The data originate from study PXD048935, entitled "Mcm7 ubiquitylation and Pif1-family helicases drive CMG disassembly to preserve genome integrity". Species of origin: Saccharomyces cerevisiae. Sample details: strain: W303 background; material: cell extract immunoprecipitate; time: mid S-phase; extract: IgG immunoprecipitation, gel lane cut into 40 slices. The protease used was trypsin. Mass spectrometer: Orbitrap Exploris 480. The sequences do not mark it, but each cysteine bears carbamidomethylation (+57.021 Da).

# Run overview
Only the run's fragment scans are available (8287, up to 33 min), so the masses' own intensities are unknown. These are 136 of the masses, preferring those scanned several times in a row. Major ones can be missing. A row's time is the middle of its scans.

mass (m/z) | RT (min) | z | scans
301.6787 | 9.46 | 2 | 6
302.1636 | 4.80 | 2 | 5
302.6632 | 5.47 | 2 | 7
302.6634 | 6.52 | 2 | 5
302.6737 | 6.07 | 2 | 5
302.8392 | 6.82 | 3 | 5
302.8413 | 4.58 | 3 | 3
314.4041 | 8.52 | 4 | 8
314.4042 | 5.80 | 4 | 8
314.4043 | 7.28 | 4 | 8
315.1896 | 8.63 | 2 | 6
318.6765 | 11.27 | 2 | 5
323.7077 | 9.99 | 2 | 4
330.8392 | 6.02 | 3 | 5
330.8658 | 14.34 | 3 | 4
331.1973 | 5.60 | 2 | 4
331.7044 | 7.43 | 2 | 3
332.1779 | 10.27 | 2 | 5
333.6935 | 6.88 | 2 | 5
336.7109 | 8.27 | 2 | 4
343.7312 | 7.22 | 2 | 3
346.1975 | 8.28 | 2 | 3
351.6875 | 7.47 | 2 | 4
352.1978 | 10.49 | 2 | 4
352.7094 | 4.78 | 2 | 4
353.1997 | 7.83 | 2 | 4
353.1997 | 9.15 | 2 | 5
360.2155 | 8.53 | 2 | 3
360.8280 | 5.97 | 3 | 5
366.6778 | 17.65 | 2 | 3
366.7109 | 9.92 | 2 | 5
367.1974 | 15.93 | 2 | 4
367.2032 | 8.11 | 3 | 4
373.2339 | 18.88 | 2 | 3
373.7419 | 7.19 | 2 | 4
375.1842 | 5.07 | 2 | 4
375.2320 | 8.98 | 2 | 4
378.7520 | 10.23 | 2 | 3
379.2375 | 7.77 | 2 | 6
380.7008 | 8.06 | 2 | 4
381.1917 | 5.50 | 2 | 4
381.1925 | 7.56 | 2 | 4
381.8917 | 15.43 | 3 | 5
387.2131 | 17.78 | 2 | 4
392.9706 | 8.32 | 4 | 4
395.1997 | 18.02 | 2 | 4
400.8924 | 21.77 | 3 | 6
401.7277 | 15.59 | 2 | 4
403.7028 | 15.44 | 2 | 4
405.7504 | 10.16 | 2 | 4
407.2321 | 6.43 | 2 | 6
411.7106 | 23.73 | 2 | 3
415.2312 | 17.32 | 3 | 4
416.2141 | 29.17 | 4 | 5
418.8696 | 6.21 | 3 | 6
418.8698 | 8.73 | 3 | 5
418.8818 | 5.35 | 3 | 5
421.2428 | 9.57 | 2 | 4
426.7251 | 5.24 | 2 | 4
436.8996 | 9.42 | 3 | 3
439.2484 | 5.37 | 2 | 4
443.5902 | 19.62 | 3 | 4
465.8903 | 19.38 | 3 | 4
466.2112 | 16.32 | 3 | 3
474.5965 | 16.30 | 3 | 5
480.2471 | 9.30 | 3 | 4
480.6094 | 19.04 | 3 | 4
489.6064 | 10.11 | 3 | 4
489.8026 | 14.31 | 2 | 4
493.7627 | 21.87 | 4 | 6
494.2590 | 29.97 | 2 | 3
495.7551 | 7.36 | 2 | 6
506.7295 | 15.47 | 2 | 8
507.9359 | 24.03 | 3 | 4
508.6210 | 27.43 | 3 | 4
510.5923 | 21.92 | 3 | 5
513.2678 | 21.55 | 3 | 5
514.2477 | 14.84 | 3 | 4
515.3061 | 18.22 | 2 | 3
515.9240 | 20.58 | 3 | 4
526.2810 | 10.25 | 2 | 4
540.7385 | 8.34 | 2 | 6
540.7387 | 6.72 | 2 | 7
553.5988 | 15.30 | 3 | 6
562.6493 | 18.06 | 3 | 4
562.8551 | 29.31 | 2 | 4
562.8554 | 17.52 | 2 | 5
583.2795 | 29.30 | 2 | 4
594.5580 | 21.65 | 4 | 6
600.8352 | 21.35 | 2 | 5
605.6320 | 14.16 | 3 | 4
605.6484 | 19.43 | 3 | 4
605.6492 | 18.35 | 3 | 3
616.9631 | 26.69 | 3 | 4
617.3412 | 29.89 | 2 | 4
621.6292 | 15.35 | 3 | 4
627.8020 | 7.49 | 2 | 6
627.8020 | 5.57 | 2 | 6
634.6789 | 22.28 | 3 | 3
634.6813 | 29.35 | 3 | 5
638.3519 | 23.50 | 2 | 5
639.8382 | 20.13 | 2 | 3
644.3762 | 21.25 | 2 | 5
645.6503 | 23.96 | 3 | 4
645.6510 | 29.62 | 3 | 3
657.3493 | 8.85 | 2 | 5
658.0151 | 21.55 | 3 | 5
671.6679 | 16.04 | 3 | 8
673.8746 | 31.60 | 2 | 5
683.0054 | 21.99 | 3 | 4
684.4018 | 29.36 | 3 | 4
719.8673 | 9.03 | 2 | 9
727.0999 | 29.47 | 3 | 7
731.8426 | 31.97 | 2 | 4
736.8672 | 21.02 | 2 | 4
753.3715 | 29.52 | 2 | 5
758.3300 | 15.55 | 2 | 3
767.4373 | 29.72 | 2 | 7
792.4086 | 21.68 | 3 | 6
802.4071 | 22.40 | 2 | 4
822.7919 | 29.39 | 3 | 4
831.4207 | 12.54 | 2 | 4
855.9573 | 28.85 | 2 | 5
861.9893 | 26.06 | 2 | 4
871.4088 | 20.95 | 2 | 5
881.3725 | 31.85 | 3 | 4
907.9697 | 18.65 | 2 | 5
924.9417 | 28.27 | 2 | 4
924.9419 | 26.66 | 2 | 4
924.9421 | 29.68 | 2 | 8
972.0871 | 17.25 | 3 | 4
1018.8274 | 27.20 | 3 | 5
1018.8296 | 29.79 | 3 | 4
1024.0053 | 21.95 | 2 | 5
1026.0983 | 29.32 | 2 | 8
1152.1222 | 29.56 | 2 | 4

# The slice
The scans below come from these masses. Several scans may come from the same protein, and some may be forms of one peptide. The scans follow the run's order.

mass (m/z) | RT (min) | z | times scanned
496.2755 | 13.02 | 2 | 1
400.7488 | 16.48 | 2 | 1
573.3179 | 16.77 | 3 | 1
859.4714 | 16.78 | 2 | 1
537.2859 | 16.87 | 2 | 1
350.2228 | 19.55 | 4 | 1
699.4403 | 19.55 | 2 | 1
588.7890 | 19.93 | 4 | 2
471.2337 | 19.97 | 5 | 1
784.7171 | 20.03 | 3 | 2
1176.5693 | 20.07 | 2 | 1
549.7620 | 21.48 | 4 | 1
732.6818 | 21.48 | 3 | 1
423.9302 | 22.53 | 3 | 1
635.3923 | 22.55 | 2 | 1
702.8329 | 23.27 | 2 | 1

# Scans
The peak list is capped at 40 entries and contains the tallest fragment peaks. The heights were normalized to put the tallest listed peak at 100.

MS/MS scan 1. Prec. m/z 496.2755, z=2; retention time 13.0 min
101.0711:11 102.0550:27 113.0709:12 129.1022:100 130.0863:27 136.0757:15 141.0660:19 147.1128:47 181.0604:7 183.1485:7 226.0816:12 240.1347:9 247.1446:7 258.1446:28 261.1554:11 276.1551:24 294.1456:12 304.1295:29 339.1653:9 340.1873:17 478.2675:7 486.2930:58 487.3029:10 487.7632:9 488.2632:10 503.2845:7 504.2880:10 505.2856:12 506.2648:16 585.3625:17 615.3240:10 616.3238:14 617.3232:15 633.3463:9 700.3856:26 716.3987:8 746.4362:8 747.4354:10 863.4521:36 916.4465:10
Ion assignments: 147.1128 y(1)+; 276.1551 y(2)+; 486.2930 y(4)+; 585.3625 y(5)+; 700.3856 y(6)+; 863.4521 y(7)+; 506.2648 b(4)+; 716.3987 b(6)+; 129.1022 y(1)-H2O+; 130.0863 y(1)-NH3+; 258.1446 y(2)-H2O+; 478.2675 a(4)+; 487.7632 precursor-NH3++; 340.1873 internal PIE; 102.0550 E immonium; 136.0757 Y immonium; 488.2632 precursor-NH3++ isotope
Sequence: KYDVPIEK [0.99]
From: DNA topoisomerase 1 (TOP1, P04786)

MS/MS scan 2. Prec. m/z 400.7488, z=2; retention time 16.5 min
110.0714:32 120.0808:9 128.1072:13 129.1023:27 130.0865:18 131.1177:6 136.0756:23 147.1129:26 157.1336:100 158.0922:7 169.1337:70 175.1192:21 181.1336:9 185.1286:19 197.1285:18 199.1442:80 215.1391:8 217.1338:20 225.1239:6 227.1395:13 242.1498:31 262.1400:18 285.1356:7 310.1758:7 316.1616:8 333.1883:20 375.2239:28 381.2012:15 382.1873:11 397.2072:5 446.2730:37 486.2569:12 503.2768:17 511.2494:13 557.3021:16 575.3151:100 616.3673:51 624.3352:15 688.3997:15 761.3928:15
Ion assignments: 147.1129 y(1)+; 262.1400 y(2)+; 375.2239 y(3)+; 616.3673 y(5)+; 185.1286 b(2)+; 129.1023 y(1)-H2O+; 130.0865 y(1)-NH3+; 486.2569 y(4)-NH3+; 157.1336 a(2)+
Sequence: AILQLDK [0.99]
From: DNA topoisomerase 1 (TOP1, P04786)

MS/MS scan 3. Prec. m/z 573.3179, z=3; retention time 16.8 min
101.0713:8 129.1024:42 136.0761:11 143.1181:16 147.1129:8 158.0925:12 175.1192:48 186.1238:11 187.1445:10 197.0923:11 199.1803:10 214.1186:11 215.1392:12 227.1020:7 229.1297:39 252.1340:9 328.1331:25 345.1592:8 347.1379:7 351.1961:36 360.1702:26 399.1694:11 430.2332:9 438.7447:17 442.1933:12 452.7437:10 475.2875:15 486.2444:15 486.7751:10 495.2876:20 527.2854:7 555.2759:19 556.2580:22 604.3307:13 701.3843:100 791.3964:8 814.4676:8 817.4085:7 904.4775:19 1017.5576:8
Ion assignments: 147.1129 y(1)+; 475.2875 y(4)+; 604.3307 y(5)+; 701.3843 y(6)+; 351.1961 y(6)++; 814.4676 y(7)+; 791.3964 b(6)+; 904.4775 b(7)+; 452.7437 b(7)++; 1017.5576 b(8)+; 129.1024 y(1)-H2O+; 442.1933 internal PESQ; 555.2759 internal PESQL; 101.0713 Q immonium
Sequence: KFEKEELLPESQLK [0.90]
From: DNA topoisomerase 1 (TOP1, P04786)

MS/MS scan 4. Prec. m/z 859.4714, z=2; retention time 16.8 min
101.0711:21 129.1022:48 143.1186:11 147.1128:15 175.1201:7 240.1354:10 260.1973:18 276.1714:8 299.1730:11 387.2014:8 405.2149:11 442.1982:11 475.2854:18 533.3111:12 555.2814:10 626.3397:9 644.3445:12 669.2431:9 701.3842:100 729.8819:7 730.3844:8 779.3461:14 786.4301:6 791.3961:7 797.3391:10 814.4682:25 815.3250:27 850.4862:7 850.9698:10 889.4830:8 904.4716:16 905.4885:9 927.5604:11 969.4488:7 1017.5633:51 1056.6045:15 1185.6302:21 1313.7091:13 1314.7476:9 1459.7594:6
The same neutral mass as scan 3, at another charge and at about the same time. Recurring here: that scan's b(6)+, b(7)+, b(8)+, y(1)+, y(4)+, y(6)+ and y(7)+.
Ion assignments: 147.1128 y(1)+; 260.1973 y(2)+; 475.2854 y(4)+; 701.3842 y(6)+; 814.4682 y(7)+; 927.5604 y(8)+; 1056.6045 y(9)+; 1185.6302 y(10)+; 1313.7091 y(11)+; 276.1714 b(2)+; 405.2149 b(3)+; 533.3111 b(4)+; 791.3961 b(6)+; 904.4716 b(7)+; 1017.5633 b(8)+; 729.8819 b(12)++; 786.4301 b(13)++; 129.1022 y(1)-H2O+; 387.2014 b(3)-H2O+; 644.3445 b(5)-H2O+; 850.9698 precursor-NH3++; 555.2814 internal PESQL; 101.0711 Q immonium; 730.3844 b(12)++ isotope
Sequence: KFEKEELLPESQLK [0.99]
From: DNA topoisomerase 1 (TOP1, P04786)

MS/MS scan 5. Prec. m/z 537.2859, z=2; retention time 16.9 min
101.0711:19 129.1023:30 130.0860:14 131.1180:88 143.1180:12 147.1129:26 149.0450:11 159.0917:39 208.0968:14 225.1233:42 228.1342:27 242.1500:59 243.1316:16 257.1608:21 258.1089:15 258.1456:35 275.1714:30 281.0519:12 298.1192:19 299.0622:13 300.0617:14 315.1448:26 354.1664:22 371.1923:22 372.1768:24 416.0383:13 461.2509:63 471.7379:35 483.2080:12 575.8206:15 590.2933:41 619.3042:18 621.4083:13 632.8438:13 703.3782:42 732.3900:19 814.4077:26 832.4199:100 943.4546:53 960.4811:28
Ion assignments: 147.1129 y(1)+; 275.1714 y(2)+; 461.2509 y(3)+; 590.2933 y(4)+; 703.3782 y(5)+; 832.4199 y(6)+; 960.4811 y(7)+; 242.1500 b(2)+; 371.1923 b(3)+; 129.1023 y(1)-H2O+; 130.0860 y(1)-NH3+; 257.1608 y(2)-H2O+; 258.1456 y(2)-NH3+; 814.4077 y(6)-H2O+; 943.4546 y(7)-NH3+; 471.7379 y(7)-H2O++; 225.1233 b(2)-NH3+; 354.1664 b(3)-NH3+; 243.1316 internal EL; 258.1089 internal QE; 315.1448 internal WQ; 372.1768 internal ELE; 101.0711 Q immonium; 159.0917 W immonium
Sequence: IQELEWQK [0.99]
From: DNA topoisomerase 1 (TOP1, P04786)

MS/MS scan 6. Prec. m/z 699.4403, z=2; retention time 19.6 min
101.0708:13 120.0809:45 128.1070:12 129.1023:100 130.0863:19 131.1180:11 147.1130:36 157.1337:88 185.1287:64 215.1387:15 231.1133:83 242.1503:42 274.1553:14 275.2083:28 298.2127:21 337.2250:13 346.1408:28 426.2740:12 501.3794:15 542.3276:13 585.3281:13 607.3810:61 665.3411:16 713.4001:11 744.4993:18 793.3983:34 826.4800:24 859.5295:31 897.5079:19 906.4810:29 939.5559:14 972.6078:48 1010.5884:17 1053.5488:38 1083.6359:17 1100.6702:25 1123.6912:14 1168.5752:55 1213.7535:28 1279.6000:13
Compared with scan 2, this peptide measures about 597.38 Da heavier. Shared peaks include that scan's b(2)+ and y(1)+. Shifted by that mass: scan 2's y(2)+ to 859.5295 (y(7)+ here), y(3)+ to 972.6078 (y(8)+ here), y(5)+ to 1213.7535 (y(10)+ here).
Ion assignments: 147.1130 y(1)+; 275.2083 y(2)+; 501.3794 y(4)+; 744.4993 y(6)+; 859.5295 y(7)+; 972.6078 y(8)+; 1100.6702 y(9)+; 1213.7535 y(10)+; 607.3810 y(10)++; 185.1287 b(2)+; 298.2127 b(3)+; 426.2740 b(4)+; 897.5079 b(8)+; 1010.5884 b(9)+; 129.1023 y(1)-H2O+; 130.0863 y(1)-NH3+; 1083.6359 y(9)-NH3+; 542.3276 y(9)-NH3++; 157.1337 a(2)+; 242.1503 internal LQ; 101.0708 Q immonium
Sequence: AILQLDKDLLKK [0.99]
From: DNA topoisomerase 1 (TOP1, P04786)

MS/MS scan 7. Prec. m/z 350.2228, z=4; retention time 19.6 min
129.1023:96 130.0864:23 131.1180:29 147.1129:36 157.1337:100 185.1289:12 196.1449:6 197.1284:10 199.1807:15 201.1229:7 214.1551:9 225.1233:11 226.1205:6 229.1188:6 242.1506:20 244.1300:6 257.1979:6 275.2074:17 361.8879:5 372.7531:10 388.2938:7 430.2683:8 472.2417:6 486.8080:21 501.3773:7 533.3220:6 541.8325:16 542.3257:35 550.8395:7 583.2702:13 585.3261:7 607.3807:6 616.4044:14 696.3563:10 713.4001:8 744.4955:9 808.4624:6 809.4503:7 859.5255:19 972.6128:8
Same neutral mass as scan 6, at another charge and at about the same time. Recurring here: scan 6's b(2)+, y(1)+, y(2)+, y(4)+, y(6)+, y(7)+, y(8)+ and y(10)++.
Ion assignments: 147.1129 y(1)+; 275.2074 y(2)+; 388.2938 y(3)+; 501.3773 y(4)+; 616.4044 y(5)+; 744.4955 y(6)+; 372.7531 y(6)++; 859.5255 y(7)+; 430.2683 y(7)++; 972.6128 y(8)+; 486.8080 y(8)++; 550.8395 y(9)++; 607.3807 y(10)++; 185.1289 b(2)+; 129.1023 y(1)-H2O+; 130.0864 y(1)-NH3+; 257.1979 y(2)-H2O+; 541.8325 y(9)-H2O++; 542.3257 y(9)-NH3++; 157.1337 a(2)+; 201.1229 internal LD-CO; 214.1551 internal LQ-CO; 229.1188 internal LD; 242.1506 internal LQ; 244.1300 internal DK; 472.2417 internal LDKD
Sequence: AILQLDKDLLKK [0.99]
From: DNA topoisomerase 1 (TOP1, P04786)

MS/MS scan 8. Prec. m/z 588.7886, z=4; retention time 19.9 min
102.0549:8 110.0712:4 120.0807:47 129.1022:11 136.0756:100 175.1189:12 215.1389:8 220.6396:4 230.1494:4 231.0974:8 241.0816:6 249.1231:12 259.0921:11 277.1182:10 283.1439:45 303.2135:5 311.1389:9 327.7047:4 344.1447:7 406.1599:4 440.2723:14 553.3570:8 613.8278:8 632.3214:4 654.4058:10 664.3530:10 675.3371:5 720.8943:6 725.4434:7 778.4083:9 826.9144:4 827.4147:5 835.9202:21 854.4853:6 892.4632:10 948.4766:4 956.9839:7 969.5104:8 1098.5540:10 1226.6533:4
Ion assignments: 175.1189 y(1)+; 303.2135 y(2)+; 440.2723 y(3)+; 220.6396 y(3)++; 553.3570 y(4)+; 654.4058 y(5)+; 327.7047 y(5)++; 725.4434 y(6)+; 854.4853 y(7)+; 969.5104 y(8)+; 1098.5540 y(9)+; 1226.6533 y(10)+; 613.8278 y(10)++; 664.3530 y(11)++; 720.8943 y(12)++; 778.4083 y(13)++; 835.9202 y(14)++; 892.4632 y(15)++; 956.9839 y(16)++; 311.1389 b(2)+; 826.9144 y(14)-H2O++; 827.4147 y(14)-NH3++; 948.4766 y(16)-NH3++; 283.1439 a(2)+; 215.1389 internal LT; 230.1494 internal TK; 231.0974 internal EE-CO; 241.0816 internal EE-H2O; 249.1231 internal FE-CO; 259.0921 internal EE; 277.1182 internal FE; 344.1447 internal IDD; 406.1599 internal FEE; 102.0549 E immonium; 110.0712 H immonium; 120.0807 F immonium; 136.0756 Y immonium
Sequence: YFEEIDDLTKEDEATIHKR [0.99]
From: DNA topoisomerase 1 (TOP1, P04786)

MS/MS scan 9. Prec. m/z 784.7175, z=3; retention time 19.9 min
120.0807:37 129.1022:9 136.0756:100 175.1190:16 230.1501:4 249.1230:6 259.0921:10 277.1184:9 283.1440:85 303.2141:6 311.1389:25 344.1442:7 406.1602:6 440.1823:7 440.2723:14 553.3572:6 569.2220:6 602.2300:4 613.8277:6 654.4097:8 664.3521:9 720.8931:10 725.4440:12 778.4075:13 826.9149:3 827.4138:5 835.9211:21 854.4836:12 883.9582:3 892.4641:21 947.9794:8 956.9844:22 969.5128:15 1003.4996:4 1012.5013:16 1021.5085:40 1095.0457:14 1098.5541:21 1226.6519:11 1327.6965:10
Same neutral mass as scan 8, at another charge and at about the same time. Recurring here: scan 8's y(10)+, y(10)++, y(11)++, y(12)++, y(13)++, y(14)++, y(15)++ and y(16)++.
Ion assignments: 175.1190 y(1)+; 303.2141 y(2)+; 440.2723 y(3)+; 553.3572 y(4)+; 654.4097 y(5)+; 725.4440 y(6)+; 854.4836 y(7)+; 969.5128 y(8)+; 1098.5541 y(9)+; 1226.6519 y(10)+; 613.8277 y(10)++; 1327.6965 y(11)+; 664.3521 y(11)++; 720.8931 y(12)++; 778.4075 y(13)++; 835.9211 y(14)++; 892.4641 y(15)++; 956.9844 y(16)++; 1021.5085 y(17)++; 1095.0457 y(18)++; 311.1389 b(2)+; 440.1823 b(3)+; 569.2220 b(4)+; 826.9149 y(14)-H2O++; 827.4138 y(14)-NH3++; 883.9582 y(15)-NH3++; 947.9794 y(16)-H2O++; 1012.5013 y(17)-H2O++; 283.1440 a(2)+; 230.1501 internal TK; 249.1230 internal FE-CO; 259.0921 internal EE; 277.1184 internal FE; 344.1442 internal IDD; 406.1602 internal FEE; 120.0807 F immonium; 136.0756 Y immonium
Sequence: YFEEIDDLTKEDEATIHKR [0.99]
From: DNA topoisomerase 1 (TOP1, P04786)

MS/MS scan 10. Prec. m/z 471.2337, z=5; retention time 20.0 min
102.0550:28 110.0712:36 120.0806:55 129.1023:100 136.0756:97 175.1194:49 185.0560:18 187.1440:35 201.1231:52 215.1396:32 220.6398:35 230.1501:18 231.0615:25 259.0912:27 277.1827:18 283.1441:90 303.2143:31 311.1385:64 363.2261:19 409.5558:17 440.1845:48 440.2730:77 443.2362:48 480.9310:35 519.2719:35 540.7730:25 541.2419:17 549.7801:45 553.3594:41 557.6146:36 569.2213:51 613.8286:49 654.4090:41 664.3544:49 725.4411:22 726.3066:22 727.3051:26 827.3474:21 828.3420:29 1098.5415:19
The same neutral mass as scan 9, in a different charge state and at about the same time. The peaks in common include that scan's y(2)+, y(3)+, y(4)+, y(5)+, y(6)+, y(9)+, y(10)++ and y(11)++.
Ion assignments: 175.1194 y(1)+; 303.2143 y(2)+; 440.2730 y(3)+; 220.6398 y(3)++; 553.3594 y(4)+; 277.1827 y(4)++; 654.4090 y(5)+; 725.4411 y(6)+; 363.2261 y(6)++; 1098.5415 y(9)+; 549.7801 y(9)++; 613.8286 y(10)++; 409.5558 y(10)+++; 664.3544 y(11)++; 443.2362 y(11)+++; 480.9310 y(12)+++; 519.2719 y(13)+++; 557.6146 y(14)+++; 311.1385 b(2)+; 440.1845 b(3)+; 569.2213 b(4)+; 540.7730 y(9)-H2O++; 283.1441 a(2)+; 187.1440 internal LT-CO; 215.1396 internal LT; 230.1501 internal TK; 231.0615 internal DD; 259.0912 internal EE; 102.0550 E immonium; 110.0712 H immonium; 120.0806 F immonium; 136.0756 Y immonium
Sequence: YFEEIDDLTKEDEATIHKR [0.99]
From: DNA topoisomerase 1 (TOP1, P04786)

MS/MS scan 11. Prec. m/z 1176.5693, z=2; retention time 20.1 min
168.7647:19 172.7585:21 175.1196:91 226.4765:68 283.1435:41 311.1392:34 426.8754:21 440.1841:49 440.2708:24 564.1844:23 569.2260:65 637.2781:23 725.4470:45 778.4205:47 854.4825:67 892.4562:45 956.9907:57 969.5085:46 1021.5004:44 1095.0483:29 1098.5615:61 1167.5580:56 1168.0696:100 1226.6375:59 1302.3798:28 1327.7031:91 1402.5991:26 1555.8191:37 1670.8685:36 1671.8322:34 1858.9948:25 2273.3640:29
Same neutral mass as scan 8, in a different charge state and at about the same time. Recurring here: scan 8's y(6)+, y(7)+, y(8)+, y(9)+, y(10)+, y(13)++, y(15)++ and y(16)++.
Ion assignments: 175.1196 y(1)+; 440.2708 y(3)+; 725.4470 y(6)+; 854.4825 y(7)+; 969.5085 y(8)+; 1098.5615 y(9)+; 1226.6375 y(10)+; 1327.7031 y(11)+; 1555.8191 y(13)+; 778.4205 y(13)++; 892.4562 y(15)++; 956.9907 y(16)++; 1021.5004 y(17)++; 1095.0483 y(18)++; 311.1392 b(2)+; 440.1841 b(3)+; 569.2260 b(4)+; 283.1435 a(2)+; 1167.5580 precursor-H2O++; 1168.0696 precursor-NH3++
Sequence: YFEEIDDLTKEDEATIHKR [0.99]
From: DNA topoisomerase 1 (TOP1, P04786)

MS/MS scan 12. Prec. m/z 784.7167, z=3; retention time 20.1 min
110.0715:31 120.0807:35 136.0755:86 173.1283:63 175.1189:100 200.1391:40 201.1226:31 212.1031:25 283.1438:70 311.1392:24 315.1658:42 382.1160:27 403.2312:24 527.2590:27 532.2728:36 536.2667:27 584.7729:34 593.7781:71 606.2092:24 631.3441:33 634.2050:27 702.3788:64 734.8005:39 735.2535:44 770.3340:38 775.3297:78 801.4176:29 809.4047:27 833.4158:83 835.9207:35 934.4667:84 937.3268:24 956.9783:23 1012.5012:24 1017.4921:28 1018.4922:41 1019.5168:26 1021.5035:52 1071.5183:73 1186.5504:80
The same precursor as scan 9 and at about the same time. Shared peaks include that scan's b(2)+, y(1)+, y(14)++, y(16)++ and y(17)++.
Ion assignments: 175.1189 y(1)+; 835.9207 y(14)++; 956.9783 y(16)++; 1021.5035 y(17)++; 311.1392 b(2)+; 1012.5012 y(17)-H2O++; 283.1438 a(2)+; 110.0715 H immonium; 120.0807 F immonium; 136.0755 Y immonium
Sequence: YFEEIDDLTKEDEATIHKR [0.60]
From: DNA topoisomerase 1 (TOP1, P04786), if the peptide is right

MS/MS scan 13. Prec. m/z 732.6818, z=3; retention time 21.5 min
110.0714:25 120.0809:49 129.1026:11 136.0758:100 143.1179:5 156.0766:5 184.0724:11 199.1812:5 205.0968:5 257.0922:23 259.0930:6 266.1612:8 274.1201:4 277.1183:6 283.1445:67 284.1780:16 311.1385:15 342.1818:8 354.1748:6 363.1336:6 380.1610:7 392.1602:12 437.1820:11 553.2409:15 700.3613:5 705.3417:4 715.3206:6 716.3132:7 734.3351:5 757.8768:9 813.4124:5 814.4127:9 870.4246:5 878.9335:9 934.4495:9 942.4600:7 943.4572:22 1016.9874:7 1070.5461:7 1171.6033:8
Against scan 11, the neutral mass is about 156.10 Da lighter. The peaks in common include scan 11's b(2)+. Shifted by that mass, divided by the ion's charge: scan 11's y(8)+ to 813.4124 (y(7)+ here), y(9)+ to 942.4600 (y(8)+ here), y(10)+ to 1070.5461 (y(9)+ here), y(11)+ to 1171.6033 (y(10)+ here), y(13)++ to 700.3613 (y(12)++ here).
Ion assignments: 813.4124 y(7)+; 942.4600 y(8)+; 1070.5461 y(9)+; 1171.6033 y(10)+; 700.3613 y(12)++; 757.8768 y(13)++; 814.4127 y(14)++; 878.9335 y(15)++; 943.4572 y(16)++; 1016.9874 y(17)++; 311.1385 b(2)+; 129.1026 y(1)-H2O+; 266.1612 y(2)-H2O+; 870.4246 y(15)-NH3++; 934.4495 y(16)-H2O++; 283.1445 a(2)+; 259.0930 internal EE; 277.1183 internal FE; 110.0714 H immonium; 120.0809 F immonium; 136.0758 Y immonium
Sequence: YFEEIDDLTKEDEATIHK [0.99]
From: DNA topoisomerase 1 (TOP1, P04786)

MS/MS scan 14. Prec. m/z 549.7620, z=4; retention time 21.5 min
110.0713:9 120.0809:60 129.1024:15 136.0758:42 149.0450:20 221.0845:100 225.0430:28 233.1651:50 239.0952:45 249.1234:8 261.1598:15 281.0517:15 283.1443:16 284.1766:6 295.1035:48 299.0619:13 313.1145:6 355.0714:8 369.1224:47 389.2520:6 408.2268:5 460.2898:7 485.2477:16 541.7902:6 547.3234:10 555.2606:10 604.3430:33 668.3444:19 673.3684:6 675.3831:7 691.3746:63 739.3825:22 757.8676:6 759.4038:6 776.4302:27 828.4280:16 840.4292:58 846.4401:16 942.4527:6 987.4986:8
Ion assignments: 284.1766 y(2)+; 942.4527 y(8)+; 757.8676 y(13)++; 129.1024 y(1)-H2O+; 283.1443 a(2)+; 110.0713 H immonium; 120.0809 F immonium; 136.0758 Y immonium
Sequence: YFEEIDDLTKEDEATIHK [0.60]
From: DNA topoisomerase 1 (TOP1, P04786), if the peptide is right

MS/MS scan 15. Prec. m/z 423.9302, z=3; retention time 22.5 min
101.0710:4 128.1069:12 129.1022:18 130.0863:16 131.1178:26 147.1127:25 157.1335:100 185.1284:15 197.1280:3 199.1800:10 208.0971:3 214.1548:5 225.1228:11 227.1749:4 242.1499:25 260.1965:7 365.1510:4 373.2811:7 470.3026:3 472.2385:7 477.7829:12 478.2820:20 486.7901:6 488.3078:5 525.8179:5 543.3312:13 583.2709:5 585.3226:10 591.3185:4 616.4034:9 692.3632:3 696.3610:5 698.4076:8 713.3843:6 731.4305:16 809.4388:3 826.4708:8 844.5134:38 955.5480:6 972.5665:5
Compared with scan 7, this peptide measures about 128.09 Da lighter. Shared peaks include that scan's b(2)+ and y(1)+. Shifted by that mass: that scan's y(3)+ to 260.1965 (y(2)+ here), y(4)+ to 373.2811 (y(3)+ here), y(5)+ to 488.3078 (y(4)+ here), y(6)+ to 616.4034 (y(5)+ here), y(7)+ to 731.4305 (y(6)+ here).
Ion assignments: 147.1127 y(1)+; 260.1965 y(2)+; 373.2811 y(3)+; 488.3078 y(4)+; 616.4034 y(5)+; 731.4305 y(6)+; 844.5134 y(7)+; 972.5665 y(8)+; 486.7901 y(8)++; 543.3312 y(9)++; 185.1284 b(2)+; 129.1022 y(1)-H2O+; 130.0863 y(1)-NH3+; 955.5480 y(8)-NH3+; 477.7829 y(8)-H2O++; 157.1335 a(2)+; 199.1800 internal IL-CO; 214.1548 internal LQ-CO; 227.1749 internal IL; 242.1499 internal LQ; 472.2385 internal LDKD; 101.0710 Q immonium
Sequence: AILQLDKDLLK [0.99]
From: DNA topoisomerase 1 (TOP1, P04786)

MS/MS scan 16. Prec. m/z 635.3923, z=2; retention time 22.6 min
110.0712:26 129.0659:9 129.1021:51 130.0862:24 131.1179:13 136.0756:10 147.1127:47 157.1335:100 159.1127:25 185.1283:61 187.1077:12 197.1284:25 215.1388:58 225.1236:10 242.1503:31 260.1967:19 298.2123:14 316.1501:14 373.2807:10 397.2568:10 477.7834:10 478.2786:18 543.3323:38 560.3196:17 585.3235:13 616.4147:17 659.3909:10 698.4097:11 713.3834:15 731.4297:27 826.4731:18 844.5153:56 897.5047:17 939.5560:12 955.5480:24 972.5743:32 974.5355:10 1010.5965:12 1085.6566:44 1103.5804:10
The same neutral mass as scan 15, in a different charge state and at about the same time. Recurring here: scan 15's b(2)+, y(1)+, y(2)+, y(3)+, y(6)+, y(7)+, y(8)+ and y(9)++.
Ion assignments: 147.1127 y(1)+; 260.1967 y(2)+; 373.2807 y(3)+; 731.4297 y(6)+; 844.5153 y(7)+; 972.5743 y(8)+; 1085.6566 y(9)+; 543.3323 y(9)++; 185.1283 b(2)+; 298.2123 b(3)+; 897.5047 b(8)+; 1010.5965 b(9)+; 129.1021 y(1)-H2O+; 130.0862 y(1)-NH3+; 955.5480 y(8)-NH3+; 477.7834 y(8)-H2O++; 478.2786 y(8)-NH3++; 157.1335 a(2)+; 242.1503 internal LQ
Sequence: AILQLDKDLLK [0.99]
From: DNA topoisomerase 1 (TOP1, P04786)
Likely co-fragmented peptide: EISVELKESDLVYHIK/3 at m/z 634.68, with 397.2568 y(3)+; 560.3196 y(4)+; 659.3909 y(5)+; 974.5355 y(8)+; 1103.5804 y(9)+

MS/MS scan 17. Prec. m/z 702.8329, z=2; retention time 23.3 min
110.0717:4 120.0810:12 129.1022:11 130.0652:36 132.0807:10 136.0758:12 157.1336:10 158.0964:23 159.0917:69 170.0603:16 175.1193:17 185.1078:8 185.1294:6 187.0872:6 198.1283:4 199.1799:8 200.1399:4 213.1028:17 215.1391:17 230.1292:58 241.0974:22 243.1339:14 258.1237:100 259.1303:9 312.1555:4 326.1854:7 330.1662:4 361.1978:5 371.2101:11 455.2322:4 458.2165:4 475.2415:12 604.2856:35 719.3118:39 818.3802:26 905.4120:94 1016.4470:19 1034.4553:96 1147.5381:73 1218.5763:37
Ion assignments: 175.1193 y(1)+; 361.1978 y(2)+; 475.2415 y(3)+; 604.2856 y(4)+; 719.3118 y(5)+; 818.3802 y(6)+; 905.4120 y(7)+; 1034.4553 y(8)+; 1147.5381 y(9)+; 1218.5763 y(10)+; 258.1237 b(2)+; 371.2101 b(3)+; 458.2165 y(3)-NH3+; 1016.4470 y(8)-H2O+; 230.1292 a(2)+; 157.1336 internal AI-CO; 185.1294 internal AI; 215.1391 internal IE-CO; 243.1339 internal IE; 312.1555 internal IES-H2O; 330.1662 internal IES; 159.0917 W immonium
Sequence: WAIESVDENWR [0.99]
From: DNA topoisomerase 1 (TOP1, P04786)

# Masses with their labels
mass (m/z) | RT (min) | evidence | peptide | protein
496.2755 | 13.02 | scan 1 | KYDVPIEK | TOP1
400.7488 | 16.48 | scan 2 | AILQLDK | TOP1
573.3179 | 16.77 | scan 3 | KFEKEELLPESQLK | TOP1
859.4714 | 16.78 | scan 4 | KFEKEELLPESQLK | TOP1
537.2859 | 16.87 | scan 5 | IQELEWQK | TOP1
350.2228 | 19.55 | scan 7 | AILQLDKDLLKK | TOP1
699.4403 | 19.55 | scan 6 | AILQLDKDLLKK | TOP1
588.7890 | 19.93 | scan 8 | YFEEIDDLTKEDEATIHKR | TOP1
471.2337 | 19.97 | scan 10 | YFEEIDDLTKEDEATIHKR | TOP1
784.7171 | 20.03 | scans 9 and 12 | YFEEIDDLTKEDEATIHKR | TOP1
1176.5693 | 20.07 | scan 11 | YFEEIDDLTKEDEATIHKR | TOP1
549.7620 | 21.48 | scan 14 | YFEEIDDLTKEDEATIHK (uncertain) | TOP1, if the peptide is right
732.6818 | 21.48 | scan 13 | YFEEIDDLTKEDEATIHK | TOP1
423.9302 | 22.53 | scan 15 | AILQLDKDLLK | TOP1
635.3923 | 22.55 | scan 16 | AILQLDKDLLK | TOP1
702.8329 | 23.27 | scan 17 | WAIESVDENWR | TOP1

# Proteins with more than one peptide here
- Scans 1, 2, 3, 4, 5, 6, 7, 8, 9, 10, 11, 13, 15, 16 and 17: 9 peptides of DNA topoisomerase 1 (TOP1, P04786). These scans cover residues 577-584, 590-601, 605-623, 644-657, 739-746 and 758-768 of its 769 residues. Scans 12 and 14 may belong here too.